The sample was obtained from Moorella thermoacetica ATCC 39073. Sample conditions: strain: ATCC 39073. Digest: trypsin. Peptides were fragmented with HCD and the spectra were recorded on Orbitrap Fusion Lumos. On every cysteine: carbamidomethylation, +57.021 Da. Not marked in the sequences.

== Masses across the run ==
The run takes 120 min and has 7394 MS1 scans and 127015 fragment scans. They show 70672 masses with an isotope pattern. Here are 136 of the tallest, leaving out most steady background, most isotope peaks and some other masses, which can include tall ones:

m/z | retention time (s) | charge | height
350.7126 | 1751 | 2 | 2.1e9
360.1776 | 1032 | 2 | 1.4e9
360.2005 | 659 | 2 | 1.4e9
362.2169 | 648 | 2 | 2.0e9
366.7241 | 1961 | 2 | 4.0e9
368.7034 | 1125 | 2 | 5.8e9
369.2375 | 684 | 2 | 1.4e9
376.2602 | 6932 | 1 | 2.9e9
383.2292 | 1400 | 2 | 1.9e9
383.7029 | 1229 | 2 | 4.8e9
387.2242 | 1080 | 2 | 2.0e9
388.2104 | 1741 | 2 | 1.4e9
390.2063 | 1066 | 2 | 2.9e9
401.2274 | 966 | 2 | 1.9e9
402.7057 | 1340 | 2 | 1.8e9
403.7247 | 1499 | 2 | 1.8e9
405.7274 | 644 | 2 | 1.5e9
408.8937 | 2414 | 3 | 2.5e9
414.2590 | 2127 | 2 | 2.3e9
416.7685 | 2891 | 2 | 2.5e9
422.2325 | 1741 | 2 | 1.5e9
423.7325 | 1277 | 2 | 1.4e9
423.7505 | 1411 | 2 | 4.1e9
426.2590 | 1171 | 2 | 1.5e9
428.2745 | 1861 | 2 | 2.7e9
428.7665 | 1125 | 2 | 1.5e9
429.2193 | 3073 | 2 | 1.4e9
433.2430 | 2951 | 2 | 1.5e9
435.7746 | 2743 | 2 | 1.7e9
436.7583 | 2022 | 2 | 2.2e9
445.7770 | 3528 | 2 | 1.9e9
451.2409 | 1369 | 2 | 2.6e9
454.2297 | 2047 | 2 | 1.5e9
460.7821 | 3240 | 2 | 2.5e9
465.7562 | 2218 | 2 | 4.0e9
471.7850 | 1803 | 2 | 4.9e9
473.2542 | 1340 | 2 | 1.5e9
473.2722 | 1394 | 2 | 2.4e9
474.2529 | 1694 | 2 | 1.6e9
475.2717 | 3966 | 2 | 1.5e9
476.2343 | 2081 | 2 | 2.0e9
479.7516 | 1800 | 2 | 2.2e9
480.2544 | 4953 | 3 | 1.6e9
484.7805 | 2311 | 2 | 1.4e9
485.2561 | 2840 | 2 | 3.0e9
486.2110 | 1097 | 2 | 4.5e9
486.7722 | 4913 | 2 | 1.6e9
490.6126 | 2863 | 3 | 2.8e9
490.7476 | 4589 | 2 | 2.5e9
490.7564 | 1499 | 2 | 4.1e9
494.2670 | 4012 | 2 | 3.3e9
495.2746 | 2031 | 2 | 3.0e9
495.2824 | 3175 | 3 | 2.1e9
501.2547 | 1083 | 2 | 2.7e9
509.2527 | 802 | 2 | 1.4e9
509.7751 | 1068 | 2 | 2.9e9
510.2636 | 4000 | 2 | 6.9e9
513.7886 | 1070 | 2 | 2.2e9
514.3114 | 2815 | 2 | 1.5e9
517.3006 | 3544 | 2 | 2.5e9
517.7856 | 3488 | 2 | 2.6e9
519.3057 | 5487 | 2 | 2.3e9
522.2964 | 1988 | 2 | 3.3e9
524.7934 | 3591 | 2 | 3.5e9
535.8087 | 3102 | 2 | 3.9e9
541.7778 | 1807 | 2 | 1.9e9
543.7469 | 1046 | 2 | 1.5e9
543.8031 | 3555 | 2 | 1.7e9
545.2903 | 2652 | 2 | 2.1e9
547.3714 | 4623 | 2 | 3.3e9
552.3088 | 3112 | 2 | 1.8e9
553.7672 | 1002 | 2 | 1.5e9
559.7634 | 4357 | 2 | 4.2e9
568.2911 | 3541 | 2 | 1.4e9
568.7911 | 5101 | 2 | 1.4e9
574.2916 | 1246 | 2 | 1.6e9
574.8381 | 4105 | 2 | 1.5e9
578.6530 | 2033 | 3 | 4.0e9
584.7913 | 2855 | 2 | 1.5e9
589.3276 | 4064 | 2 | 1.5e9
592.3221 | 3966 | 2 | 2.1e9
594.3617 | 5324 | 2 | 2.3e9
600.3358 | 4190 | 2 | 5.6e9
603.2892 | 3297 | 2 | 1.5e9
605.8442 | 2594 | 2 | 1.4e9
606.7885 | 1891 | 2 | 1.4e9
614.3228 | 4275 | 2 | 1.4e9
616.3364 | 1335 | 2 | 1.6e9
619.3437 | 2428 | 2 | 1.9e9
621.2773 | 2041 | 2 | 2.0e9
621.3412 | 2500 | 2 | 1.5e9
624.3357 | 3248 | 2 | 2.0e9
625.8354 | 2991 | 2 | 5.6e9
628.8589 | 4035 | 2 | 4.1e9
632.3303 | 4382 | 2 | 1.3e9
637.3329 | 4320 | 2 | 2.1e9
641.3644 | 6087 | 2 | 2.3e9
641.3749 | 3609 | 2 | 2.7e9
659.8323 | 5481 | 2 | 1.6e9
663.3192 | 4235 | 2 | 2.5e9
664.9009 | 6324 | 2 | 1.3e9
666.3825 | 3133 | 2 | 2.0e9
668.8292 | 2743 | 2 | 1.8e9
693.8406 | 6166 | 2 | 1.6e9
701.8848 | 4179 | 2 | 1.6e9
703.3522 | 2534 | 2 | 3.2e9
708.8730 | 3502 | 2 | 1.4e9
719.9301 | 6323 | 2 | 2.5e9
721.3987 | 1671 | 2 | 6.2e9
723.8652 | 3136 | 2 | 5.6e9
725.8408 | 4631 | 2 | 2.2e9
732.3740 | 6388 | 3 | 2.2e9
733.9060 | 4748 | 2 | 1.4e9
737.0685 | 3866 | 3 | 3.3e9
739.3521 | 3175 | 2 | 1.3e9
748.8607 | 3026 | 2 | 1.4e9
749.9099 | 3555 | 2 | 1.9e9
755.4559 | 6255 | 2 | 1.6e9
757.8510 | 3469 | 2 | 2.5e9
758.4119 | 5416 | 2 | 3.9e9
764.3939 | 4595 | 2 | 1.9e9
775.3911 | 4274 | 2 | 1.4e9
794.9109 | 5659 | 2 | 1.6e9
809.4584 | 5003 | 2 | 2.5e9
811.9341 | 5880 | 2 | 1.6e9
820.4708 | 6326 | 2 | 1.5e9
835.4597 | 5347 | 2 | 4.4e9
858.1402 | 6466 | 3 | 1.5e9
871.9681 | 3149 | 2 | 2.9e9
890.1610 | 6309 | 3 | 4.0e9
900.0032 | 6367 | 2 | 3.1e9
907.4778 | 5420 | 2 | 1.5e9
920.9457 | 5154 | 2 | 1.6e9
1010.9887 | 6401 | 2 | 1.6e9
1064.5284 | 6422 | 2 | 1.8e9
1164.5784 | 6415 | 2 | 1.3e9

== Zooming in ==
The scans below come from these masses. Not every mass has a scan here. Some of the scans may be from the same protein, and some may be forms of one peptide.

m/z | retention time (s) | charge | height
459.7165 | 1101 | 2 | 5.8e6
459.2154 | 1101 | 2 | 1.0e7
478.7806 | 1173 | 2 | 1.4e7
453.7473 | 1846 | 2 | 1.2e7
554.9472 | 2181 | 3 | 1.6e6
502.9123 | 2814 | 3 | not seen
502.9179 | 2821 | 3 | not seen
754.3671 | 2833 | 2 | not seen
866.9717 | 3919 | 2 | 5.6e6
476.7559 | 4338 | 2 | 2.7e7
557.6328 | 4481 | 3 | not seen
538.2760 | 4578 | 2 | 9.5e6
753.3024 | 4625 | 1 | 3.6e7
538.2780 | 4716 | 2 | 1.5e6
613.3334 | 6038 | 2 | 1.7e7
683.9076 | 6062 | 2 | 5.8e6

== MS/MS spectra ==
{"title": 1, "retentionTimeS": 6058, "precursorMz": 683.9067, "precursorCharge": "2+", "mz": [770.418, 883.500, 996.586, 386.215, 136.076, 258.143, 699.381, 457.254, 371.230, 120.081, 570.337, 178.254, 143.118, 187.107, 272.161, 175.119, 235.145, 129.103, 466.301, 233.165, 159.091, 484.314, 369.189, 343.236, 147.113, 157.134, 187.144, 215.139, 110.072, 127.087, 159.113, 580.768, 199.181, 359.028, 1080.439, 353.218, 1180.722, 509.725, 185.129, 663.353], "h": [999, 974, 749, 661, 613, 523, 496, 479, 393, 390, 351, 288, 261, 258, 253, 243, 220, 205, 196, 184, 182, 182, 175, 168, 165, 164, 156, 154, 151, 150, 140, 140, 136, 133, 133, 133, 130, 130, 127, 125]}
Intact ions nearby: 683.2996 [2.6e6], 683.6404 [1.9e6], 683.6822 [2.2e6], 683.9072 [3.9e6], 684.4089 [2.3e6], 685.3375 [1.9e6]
Best candidate: SVAILLAELAPGGR (firm, 99%)
Protein: protein-glutamate O-methyltransferase (Moth_0801, Q2RKC0)
Fragment annotation: AI-CO internal at 157.134, a2 at 159.113, y1 at 175.119, AI internal at 185.129, b2 at 187.107, b3 at 258.143, a4 at 343.236, b4-H2O at 353.218, y4-NH3 at 369.189, b4 at 371.230, y4 at 386.215, y5 at 457.254, b5-H2O at 466.301, b5 at 484.314, y6 at 570.337, y7 at 699.381, y8 at 770.418, y9 at 883.500, y10 at 996.586

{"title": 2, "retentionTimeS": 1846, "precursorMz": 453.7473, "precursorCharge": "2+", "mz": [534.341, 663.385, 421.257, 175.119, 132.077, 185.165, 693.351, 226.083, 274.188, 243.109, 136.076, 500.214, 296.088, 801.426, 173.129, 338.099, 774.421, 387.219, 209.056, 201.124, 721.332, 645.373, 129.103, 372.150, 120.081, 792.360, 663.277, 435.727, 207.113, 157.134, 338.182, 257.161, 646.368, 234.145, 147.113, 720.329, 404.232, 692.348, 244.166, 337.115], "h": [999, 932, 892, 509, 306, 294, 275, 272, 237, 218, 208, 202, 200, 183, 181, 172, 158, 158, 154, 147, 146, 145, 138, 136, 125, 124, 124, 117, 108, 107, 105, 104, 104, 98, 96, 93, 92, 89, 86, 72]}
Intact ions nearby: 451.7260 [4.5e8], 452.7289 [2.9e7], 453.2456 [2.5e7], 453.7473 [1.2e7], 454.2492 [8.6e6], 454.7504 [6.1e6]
Best candidate: NQEIFVR via the M+1 peak (firm, 99%)
Protein: protein-glutamate O-methyltransferase (Moth_0801, Q2RKC0)
Fragment annotation: F immonium at 120.081, y1 at 175.119, b2-NH3 at 226.083, b2 at 243.109, y2-NH3 at 257.161, y2 at 274.188, b3 at 372.150, y6-H2O++ at 387.219, y3-NH3 at 404.232, y3 at 421.257, y4 at 534.341, y5-H2O at 645.373, y5 at 663.385, y6-NH3 at 774.421

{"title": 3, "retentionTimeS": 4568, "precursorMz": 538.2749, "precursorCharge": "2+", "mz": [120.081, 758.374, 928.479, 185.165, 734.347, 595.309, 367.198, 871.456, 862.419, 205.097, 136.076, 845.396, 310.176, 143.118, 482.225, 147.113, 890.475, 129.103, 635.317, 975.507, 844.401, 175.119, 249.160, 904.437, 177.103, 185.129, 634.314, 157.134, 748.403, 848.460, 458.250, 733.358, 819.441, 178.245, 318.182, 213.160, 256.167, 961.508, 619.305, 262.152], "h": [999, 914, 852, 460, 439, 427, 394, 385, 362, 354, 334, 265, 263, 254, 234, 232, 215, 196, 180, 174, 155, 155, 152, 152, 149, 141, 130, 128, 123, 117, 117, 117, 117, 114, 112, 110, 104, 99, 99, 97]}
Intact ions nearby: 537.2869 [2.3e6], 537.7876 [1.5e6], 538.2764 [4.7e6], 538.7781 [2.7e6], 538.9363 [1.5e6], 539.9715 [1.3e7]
Best candidate: FGLYLDGYK (firm, 99%)
Protein: protein-glutamate O-methyltransferase (Moth_0801, Q2RKC0)
Fragment annotation: F immonium at 120.081, y1-H2O at 129.103, Y immonium at 136.076, y1 at 147.113, a2 at 177.103, b2 at 205.097, y2 at 310.176, b3 at 318.182, y3 at 367.198, y4 at 482.225, y5 at 595.309, y6 at 758.374, y7 at 871.456, y8 at 928.479

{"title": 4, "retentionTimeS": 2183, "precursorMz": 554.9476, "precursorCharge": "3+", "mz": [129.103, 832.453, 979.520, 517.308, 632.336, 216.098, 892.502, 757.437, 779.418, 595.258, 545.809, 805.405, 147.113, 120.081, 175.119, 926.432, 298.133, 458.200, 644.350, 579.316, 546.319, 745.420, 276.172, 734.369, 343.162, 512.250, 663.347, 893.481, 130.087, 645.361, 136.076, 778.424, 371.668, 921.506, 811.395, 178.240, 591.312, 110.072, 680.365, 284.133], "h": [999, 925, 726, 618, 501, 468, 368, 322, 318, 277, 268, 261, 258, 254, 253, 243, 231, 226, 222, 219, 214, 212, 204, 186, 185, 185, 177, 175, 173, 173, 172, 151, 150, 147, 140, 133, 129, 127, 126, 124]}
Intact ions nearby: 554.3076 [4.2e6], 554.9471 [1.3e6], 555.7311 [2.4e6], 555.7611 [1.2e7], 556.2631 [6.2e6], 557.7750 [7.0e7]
Best candidate: REGDHFYLQEQIK (firm, 99%)
Protein: protein-glutamate O-methyltransferase (Moth_0801, Q2RKC0)
Fragment annotation: H immonium at 110.072, F immonium at 120.081, y1-H2O at 129.103, y1-NH3 at 130.087, Y immonium at 136.076, y1 at 147.113, b5++ at 298.133, b6++ at 371.668, b4 at 458.200, b5 at 595.258, y5 at 645.361, y7 at 921.506

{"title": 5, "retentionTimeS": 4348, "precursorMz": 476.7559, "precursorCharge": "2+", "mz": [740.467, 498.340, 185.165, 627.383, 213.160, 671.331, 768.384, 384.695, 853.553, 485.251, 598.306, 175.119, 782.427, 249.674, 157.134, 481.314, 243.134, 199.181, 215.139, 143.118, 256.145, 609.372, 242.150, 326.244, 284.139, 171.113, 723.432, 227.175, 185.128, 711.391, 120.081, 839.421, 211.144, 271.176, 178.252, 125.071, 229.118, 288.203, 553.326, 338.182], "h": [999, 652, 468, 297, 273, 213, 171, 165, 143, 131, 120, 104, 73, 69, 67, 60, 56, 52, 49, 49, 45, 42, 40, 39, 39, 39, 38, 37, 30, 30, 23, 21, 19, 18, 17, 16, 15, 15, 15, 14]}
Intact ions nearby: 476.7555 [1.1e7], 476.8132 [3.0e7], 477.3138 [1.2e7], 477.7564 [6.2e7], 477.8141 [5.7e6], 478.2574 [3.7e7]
Best candidate: IAPWFYR (firm, 99%)
Protein: protein-glutamate O-methyltransferase (Moth_0801, Q2RKC0)
Fragment annotation: F immonium at 120.081, a2 at 157.134, y1 at 175.119, b2 at 185.128, y2 at 338.182, y5++ at 384.695, y3 at 485.251, y4 at 671.331, y5 at 768.384, y6 at 839.421
Further peaks fit a co-eluting peptide: VLLEPLLR/2 at m/z 476.81, with b2 at 213.160, y2 at 288.203, b3 at 326.244, y4 at 498.340, y5 at 627.383, y6 at 740.467, y7 at 853.553

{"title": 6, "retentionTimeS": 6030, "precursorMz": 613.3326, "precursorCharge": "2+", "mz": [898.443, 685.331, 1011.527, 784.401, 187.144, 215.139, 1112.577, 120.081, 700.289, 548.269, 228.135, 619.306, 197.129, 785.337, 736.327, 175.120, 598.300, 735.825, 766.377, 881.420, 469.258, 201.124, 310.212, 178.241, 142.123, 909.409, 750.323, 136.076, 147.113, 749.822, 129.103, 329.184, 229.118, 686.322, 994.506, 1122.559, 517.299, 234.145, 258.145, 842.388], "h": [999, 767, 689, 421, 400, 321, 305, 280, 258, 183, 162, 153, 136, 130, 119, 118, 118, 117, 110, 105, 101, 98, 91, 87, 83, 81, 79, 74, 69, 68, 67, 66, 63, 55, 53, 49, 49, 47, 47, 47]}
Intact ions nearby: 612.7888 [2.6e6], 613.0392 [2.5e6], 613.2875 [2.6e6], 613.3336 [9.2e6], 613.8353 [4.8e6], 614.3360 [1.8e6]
Best candidate: ITINVSEFFR (firm, 99%)
Protein: protein-glutamate O-methyltransferase (Moth_0801, Q2RKC0)
Fragment annotation: F immonium at 120.081, y1 at 175.120, a2 at 187.144, b2-H2O at 197.129, b2 at 215.139, IN internal at 228.135, b3-H2O at 310.212, TIN internal at 329.184, y3 at 469.258, y4 at 598.300, y5 at 685.331, y6 at 784.401, y7-NH3 at 881.420, y7 at 898.443, y8-NH3 at 994.506, y8 at 1011.527, y9 at 1112.577

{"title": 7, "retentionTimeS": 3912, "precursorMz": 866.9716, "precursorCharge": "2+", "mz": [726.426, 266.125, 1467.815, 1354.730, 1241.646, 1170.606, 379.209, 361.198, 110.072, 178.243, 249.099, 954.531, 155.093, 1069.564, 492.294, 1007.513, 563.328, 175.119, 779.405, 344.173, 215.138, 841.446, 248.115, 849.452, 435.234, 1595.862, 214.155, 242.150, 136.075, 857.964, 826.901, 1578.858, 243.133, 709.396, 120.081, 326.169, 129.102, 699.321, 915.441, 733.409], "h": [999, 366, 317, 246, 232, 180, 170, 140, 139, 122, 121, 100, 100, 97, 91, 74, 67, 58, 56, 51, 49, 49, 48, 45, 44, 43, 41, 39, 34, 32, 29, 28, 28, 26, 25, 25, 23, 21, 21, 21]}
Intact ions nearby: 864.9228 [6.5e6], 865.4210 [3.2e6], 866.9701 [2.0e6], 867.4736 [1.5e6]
Best candidate: HQILATDIDPGALAAAR (firm, 99%)
Protein: protein-glutamate O-methyltransferase (Moth_0801, Q2RKC0)
Fragment annotation: H immonium at 110.072, y1 at 175.119, QI-CO internal at 214.155, QI internal at 242.150, b2-H2O at 248.115, b2-NH3 at 249.099, b2 at 266.125, IDP internal at 326.169, b3-H2O at 361.198, b3 at 379.209, b4 at 492.294, b5 at 563.328, y8-NH3 at 709.396, y8 at 726.426, b7 at 779.405, y9 at 841.446, precursor-H2O++ at 857.964, y10 at 954.531, b9 at 1007.513, y11 at 1069.564, y12 at 1170.606, y13 at 1241.646, y14 at 1354.730, y15 at 1467.815, y16-NH3 at 1578.858, y16 at 1595.862

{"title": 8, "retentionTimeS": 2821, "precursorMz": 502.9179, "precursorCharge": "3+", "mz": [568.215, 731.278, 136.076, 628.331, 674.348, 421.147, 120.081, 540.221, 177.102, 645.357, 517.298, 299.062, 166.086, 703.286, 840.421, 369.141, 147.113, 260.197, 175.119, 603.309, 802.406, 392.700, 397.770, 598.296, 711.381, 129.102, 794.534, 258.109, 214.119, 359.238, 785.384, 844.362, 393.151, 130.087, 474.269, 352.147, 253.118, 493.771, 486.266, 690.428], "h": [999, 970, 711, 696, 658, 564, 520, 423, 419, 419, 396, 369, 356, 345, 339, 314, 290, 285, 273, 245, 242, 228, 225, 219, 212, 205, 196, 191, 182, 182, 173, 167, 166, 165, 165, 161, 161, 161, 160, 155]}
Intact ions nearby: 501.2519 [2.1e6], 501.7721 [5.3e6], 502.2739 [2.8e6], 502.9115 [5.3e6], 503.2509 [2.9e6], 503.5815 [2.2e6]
Best candidate: EGDHFYLQEQIK (good, 90%)
Protein: protein-glutamate O-methyltransferase (Moth_0801, Q2RKC0)
Fragment annotation: F immonium at 120.081, y1-H2O at 129.102, y1-NH3 at 130.087, Y immonium at 136.076, y1 at 147.113, QE internal at 258.109, y2 at 260.197, b4-H2O at 421.147, y4 at 517.298, b5-H2O at 568.215, y5-NH3 at 628.331, y5 at 645.357, b6-H2O at 731.278, b7-H2O at 844.362

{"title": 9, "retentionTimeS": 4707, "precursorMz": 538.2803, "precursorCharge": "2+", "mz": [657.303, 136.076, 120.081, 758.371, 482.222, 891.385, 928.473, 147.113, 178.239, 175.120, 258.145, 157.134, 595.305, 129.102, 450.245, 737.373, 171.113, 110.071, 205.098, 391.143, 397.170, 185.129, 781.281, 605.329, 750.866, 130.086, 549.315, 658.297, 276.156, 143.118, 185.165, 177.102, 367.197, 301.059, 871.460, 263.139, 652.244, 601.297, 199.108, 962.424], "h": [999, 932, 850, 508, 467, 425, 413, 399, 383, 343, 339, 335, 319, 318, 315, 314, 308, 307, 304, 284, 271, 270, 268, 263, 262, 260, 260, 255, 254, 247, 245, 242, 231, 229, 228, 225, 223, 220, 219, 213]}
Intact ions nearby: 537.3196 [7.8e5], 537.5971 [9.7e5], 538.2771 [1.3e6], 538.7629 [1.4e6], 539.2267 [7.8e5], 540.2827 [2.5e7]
The same precursor as scan 3, but 2 min later. The peaks in common include that scan's b2, y1, y3, y4, y5, y6, y7 and y8.
Best candidate: FGLYLDGYK (good, 90%)
Protein: protein-glutamate O-methyltransferase (Moth_0801, Q2RKC0)
Fragment annotation: F immonium at 120.081, y1-H2O at 129.102, y1-NH3 at 130.086, Y immonium at 136.076, y1 at 147.113, a2 at 177.102, b2 at 205.098, y3 at 367.197, y4 at 482.222, y5 at 595.305, y6 at 758.371, y7 at 871.460, y8 at 928.473

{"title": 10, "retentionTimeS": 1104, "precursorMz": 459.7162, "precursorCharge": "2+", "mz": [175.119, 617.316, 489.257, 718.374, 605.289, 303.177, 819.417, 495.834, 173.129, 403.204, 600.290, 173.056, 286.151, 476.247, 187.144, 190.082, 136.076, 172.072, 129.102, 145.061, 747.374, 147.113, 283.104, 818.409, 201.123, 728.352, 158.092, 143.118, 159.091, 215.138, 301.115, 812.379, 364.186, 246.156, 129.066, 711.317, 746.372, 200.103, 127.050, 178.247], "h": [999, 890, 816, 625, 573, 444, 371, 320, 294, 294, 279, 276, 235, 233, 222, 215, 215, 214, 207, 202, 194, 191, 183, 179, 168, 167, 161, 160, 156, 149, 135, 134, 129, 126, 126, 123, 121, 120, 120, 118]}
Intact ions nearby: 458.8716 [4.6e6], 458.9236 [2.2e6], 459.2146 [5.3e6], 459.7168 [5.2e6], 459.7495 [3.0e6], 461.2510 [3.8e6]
Best candidate: DGQQWQR via the M+1 peak (firm, 99%)
Protein: protein-glutamate O-methyltransferase (Moth_0801, Q2RKC0)
Fragment annotation: a2 at 145.061, y1-NH3 at 158.092, W immonium at 159.091, b2 at 173.056, y1 at 175.119, b3-H2O at 283.104, y2-NH3 at 286.151, b3 at 301.115, y2 at 303.177, y3 at 489.257, y4-NH3 at 600.290, y4 at 617.316, y5-NH3 at 728.352

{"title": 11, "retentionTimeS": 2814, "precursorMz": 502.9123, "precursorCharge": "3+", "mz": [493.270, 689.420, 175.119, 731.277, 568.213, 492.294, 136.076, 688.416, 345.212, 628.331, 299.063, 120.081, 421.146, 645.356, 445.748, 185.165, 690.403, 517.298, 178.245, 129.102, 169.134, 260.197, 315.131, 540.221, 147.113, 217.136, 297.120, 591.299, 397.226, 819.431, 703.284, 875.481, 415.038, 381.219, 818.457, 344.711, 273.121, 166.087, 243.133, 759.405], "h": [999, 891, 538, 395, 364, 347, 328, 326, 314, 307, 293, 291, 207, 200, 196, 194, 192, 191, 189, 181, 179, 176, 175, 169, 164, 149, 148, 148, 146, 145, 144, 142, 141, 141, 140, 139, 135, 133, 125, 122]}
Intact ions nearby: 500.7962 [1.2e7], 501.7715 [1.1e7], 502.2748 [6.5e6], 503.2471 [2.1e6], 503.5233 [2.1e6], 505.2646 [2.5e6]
The same precursor as scan 8 and at about the same time. The peaks in common include that scan's y1, y2, y4 and y5.
Best candidate: EGDHFYLQEQIK (good, 90%)
Protein: protein-glutamate O-methyltransferase (Moth_0801, Q2RKC0)
Fragment annotation: F immonium at 120.081, y1-H2O at 129.102, Y immonium at 136.076, y1 at 147.113, y2 at 260.197, b4-H2O at 421.146, y4 at 517.298, b5-H2O at 568.213, y5-NH3 at 628.331, y5 at 645.356, b6-H2O at 731.277

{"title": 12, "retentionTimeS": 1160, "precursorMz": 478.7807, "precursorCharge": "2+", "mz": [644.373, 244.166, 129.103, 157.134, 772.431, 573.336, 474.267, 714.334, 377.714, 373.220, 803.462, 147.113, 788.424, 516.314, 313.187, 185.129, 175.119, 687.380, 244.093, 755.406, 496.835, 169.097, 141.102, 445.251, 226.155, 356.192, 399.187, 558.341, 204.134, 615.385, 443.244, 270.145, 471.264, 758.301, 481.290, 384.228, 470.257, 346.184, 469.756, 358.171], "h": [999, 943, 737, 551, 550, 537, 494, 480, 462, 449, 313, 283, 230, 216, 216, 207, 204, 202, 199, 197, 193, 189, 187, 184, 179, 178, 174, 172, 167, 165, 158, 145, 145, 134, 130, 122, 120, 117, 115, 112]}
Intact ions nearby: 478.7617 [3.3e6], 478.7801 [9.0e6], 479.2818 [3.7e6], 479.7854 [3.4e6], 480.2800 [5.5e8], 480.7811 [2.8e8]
Best candidate: ALQAVTPTR (firm, 99%)
Protein: protein-glutamate O-methyltransferase (Moth_0801, Q2RKC0)
Fragment annotation: a2 at 157.134, y1 at 175.119, b2 at 185.129, b3 at 313.187, y3-NH3 at 356.192, y3 at 373.220, y7-H2O++ at 377.714, b4 at 384.228, y4 at 474.267, y5 at 573.336, y6 at 644.373, y7-NH3 at 755.406, y7 at 772.431

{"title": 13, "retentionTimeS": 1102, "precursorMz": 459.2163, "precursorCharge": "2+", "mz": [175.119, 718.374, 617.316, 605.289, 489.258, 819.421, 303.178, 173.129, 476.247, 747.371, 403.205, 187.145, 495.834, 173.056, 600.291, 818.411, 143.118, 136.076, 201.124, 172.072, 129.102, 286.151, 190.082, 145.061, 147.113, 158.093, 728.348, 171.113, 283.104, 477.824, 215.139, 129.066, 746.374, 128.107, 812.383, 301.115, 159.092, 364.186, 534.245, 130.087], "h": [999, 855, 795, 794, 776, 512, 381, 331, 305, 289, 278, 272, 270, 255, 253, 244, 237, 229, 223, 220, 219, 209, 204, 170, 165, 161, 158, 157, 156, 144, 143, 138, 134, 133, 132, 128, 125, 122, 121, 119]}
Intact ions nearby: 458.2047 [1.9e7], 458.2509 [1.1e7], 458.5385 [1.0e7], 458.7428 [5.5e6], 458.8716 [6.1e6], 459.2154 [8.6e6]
Best candidate: DGQQWQR (firm, 99%)
Protein: protein-glutamate O-methyltransferase (Moth_0801, Q2RKC0)
Fragment annotation: a2 at 145.061, y1-NH3 at 158.093, W immonium at 159.092, b2 at 173.056, y1 at 175.119, b3-H2O at 283.104, y2-NH3 at 286.151, b3 at 301.115, y2 at 303.178, y3 at 489.258, y4-NH3 at 600.291, y4 at 617.316, y5-NH3 at 728.348

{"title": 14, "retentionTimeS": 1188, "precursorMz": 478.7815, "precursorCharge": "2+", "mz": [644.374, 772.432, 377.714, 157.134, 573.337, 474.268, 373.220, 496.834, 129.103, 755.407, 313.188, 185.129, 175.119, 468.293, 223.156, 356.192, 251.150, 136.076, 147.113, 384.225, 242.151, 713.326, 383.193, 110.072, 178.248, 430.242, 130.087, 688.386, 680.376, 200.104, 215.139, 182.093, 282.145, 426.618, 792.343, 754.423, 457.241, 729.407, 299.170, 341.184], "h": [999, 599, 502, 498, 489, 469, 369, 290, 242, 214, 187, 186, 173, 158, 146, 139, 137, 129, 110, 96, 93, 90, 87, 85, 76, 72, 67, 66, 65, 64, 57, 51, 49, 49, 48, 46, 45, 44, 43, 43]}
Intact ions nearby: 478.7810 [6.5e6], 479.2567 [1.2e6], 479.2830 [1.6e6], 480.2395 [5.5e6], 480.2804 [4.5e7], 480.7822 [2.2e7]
Same precursor as scan 12 and at about the same time. Recurring here: scan 12's b3, b4, y1, y3, y4, y5, y6 and y7.
Best candidate: ALQAVTPTR (firm, 99%)
Protein: protein-glutamate O-methyltransferase (Moth_0801, Q2RKC0)
Fragment annotation: a2 at 157.134, y1 at 175.119, b2 at 185.129, QA internal at 200.104, LQ internal at 242.151, QAV internal at 299.170, b3 at 313.188, y3-NH3 at 356.192, y3 at 373.220, y7-H2O++ at 377.714, b4 at 384.225, y4-NH3 at 457.241, y4 at 474.268, y5 at 573.337, y6 at 644.374, y7-H2O at 754.423, y7-NH3 at 755.407, y7 at 772.432

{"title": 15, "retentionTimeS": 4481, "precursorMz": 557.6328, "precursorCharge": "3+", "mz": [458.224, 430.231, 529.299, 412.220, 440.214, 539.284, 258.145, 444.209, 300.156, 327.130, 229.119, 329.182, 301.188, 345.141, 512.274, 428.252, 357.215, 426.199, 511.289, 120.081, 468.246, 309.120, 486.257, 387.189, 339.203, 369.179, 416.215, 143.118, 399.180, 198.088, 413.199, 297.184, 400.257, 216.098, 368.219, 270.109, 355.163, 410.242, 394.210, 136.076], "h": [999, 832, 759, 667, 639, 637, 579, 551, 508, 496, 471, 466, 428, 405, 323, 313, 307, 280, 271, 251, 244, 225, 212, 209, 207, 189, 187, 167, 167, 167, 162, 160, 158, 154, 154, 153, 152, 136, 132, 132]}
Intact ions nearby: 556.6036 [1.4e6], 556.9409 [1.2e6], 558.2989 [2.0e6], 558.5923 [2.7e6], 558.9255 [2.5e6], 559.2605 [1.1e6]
Best candidate: FGLYLDGYKEPQLK (tentative, 60%)
Protein: protein-glutamate O-methyltransferase (Moth_0801, Q2RKC0), if the peptide is right
Fragment annotation: F immonium at 120.081, Y immonium at 136.076, y9++ at 539.284

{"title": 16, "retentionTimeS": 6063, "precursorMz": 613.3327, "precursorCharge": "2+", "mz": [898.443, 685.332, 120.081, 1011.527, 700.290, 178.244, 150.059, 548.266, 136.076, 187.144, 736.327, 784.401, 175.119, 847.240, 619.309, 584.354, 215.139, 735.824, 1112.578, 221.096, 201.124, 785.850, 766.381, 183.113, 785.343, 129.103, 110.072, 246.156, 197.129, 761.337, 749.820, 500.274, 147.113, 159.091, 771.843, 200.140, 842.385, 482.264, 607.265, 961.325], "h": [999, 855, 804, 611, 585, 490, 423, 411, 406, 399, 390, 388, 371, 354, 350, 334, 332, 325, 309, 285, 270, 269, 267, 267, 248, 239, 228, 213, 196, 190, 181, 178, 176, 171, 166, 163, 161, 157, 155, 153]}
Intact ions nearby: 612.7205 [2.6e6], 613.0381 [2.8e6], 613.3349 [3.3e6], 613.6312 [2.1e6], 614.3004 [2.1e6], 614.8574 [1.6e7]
The same precursor as scan 6. Shared peaks include that scan's b2, y1, y5, y6, y7, y8 and y9.
Best candidate: ITINVSEFFR (firm, 99%)
Protein: protein-glutamate O-methyltransferase (Moth_0801, Q2RKC0)
Fragment annotation: F immonium at 120.081, y1 at 175.119, a2 at 187.144, b2-H2O at 197.129, b2 at 215.139, y5 at 685.332, y6 at 784.401, y7 at 898.443, y8 at 1011.527, y9 at 1112.578

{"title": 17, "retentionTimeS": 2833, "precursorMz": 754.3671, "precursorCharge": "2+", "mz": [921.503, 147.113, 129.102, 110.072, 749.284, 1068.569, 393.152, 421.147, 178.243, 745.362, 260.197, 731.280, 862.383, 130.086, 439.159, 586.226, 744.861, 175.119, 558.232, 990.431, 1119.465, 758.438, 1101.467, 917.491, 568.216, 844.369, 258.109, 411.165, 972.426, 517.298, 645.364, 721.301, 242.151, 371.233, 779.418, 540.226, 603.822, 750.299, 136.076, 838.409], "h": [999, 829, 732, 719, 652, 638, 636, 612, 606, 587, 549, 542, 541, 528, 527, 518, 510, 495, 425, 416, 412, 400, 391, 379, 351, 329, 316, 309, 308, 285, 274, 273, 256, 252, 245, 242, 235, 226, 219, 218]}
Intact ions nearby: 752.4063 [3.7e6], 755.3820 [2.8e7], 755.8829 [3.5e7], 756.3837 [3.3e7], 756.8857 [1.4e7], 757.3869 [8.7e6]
Best candidate: EGDHFYLQEQIK via the M+1 peak (firm, 99%)
Protein: protein-glutamate O-methyltransferase (Moth_0801, Q2RKC0)
Fragment annotation: H immonium at 110.072, y1-H2O at 129.102, y1-NH3 at 130.086, Y immonium at 136.076, y1 at 147.113, LQ internal at 242.151, QE internal at 258.109, y2 at 260.197, y3-NH3 at 371.233, a4 at 411.165, b4-H2O at 421.147, b4 at 439.159, y4 at 517.298, a5 at 558.232, b5-H2O at 568.216, b5 at 586.226, y5 at 645.364, b6-H2O at 731.280, precursor-H2O++ at 744.861, precursor-NH3++ at 745.362, b6 at 749.284, y6 at 758.438, b7-H2O at 844.369, b7 at 862.383, y7 at 921.503, b8-H2O at 972.426, b8 at 990.431, y8 at 1068.569, b9-H2O at 1101.467, b9 at 1119.465

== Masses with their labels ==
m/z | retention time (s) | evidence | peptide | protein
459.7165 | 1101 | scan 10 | DGQQWQR via the M+1 peak | protein-glutamate O-methyltransferase (Q2RKC0)
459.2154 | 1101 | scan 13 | DGQQWQR | protein-glutamate O-methyltransferase (Q2RKC0)
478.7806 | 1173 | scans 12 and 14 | ALQAVTPTR | protein-glutamate O-methyltransferase (Q2RKC0)
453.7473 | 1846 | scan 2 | NQEIFVR via the M+1 peak | protein-glutamate O-methyltransferase (Q2RKC0)
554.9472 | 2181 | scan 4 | REGDHFYLQEQIK | protein-glutamate O-methyltransferase (Q2RKC0)
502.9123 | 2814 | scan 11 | EGDHFYLQEQIK | protein-glutamate O-methyltransferase (Q2RKC0)
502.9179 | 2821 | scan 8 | EGDHFYLQEQIK | protein-glutamate O-methyltransferase (Q2RKC0)
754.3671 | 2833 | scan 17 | EGDHFYLQEQIK via the M+1 peak | protein-glutamate O-methyltransferase (Q2RKC0)
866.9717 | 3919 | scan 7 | HQILATDIDPGALAAAR | protein-glutamate O-methyltransferase (Q2RKC0)
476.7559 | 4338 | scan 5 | IAPWFYR | protein-glutamate O-methyltransferase (Q2RKC0)
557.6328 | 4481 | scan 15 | FGLYLDGYKEPQLK (uncertain) | protein-glutamate O-methyltransferase (Q2RKC0), if the peptide is right
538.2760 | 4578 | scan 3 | FGLYLDGYK | protein-glutamate O-methyltransferase (Q2RKC0)
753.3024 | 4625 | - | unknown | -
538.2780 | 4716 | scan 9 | FGLYLDGYK | protein-glutamate O-methyltransferase (Q2RKC0)
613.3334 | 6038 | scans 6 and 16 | ITINVSEFFR | protein-glutamate O-methyltransferase (Q2RKC0)
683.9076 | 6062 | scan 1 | SVAILLAELAPGGR | protein-glutamate O-methyltransferase (Q2RKC0)

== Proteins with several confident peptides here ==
- Scans 1, 2, 3, 4, 5, 6, 7, 8, 9, 10, 11, 12, 13, 14, 16 and 17: 10 peptides of protein-glutamate O-methyltransferase (Moth_0801, Q2RKC0). These scans cover residues 14-22, 52-58, 63-79, 110-140, 148-156, 163-175 and 247-253 of its 259 residues. Scan 15 may belong here too.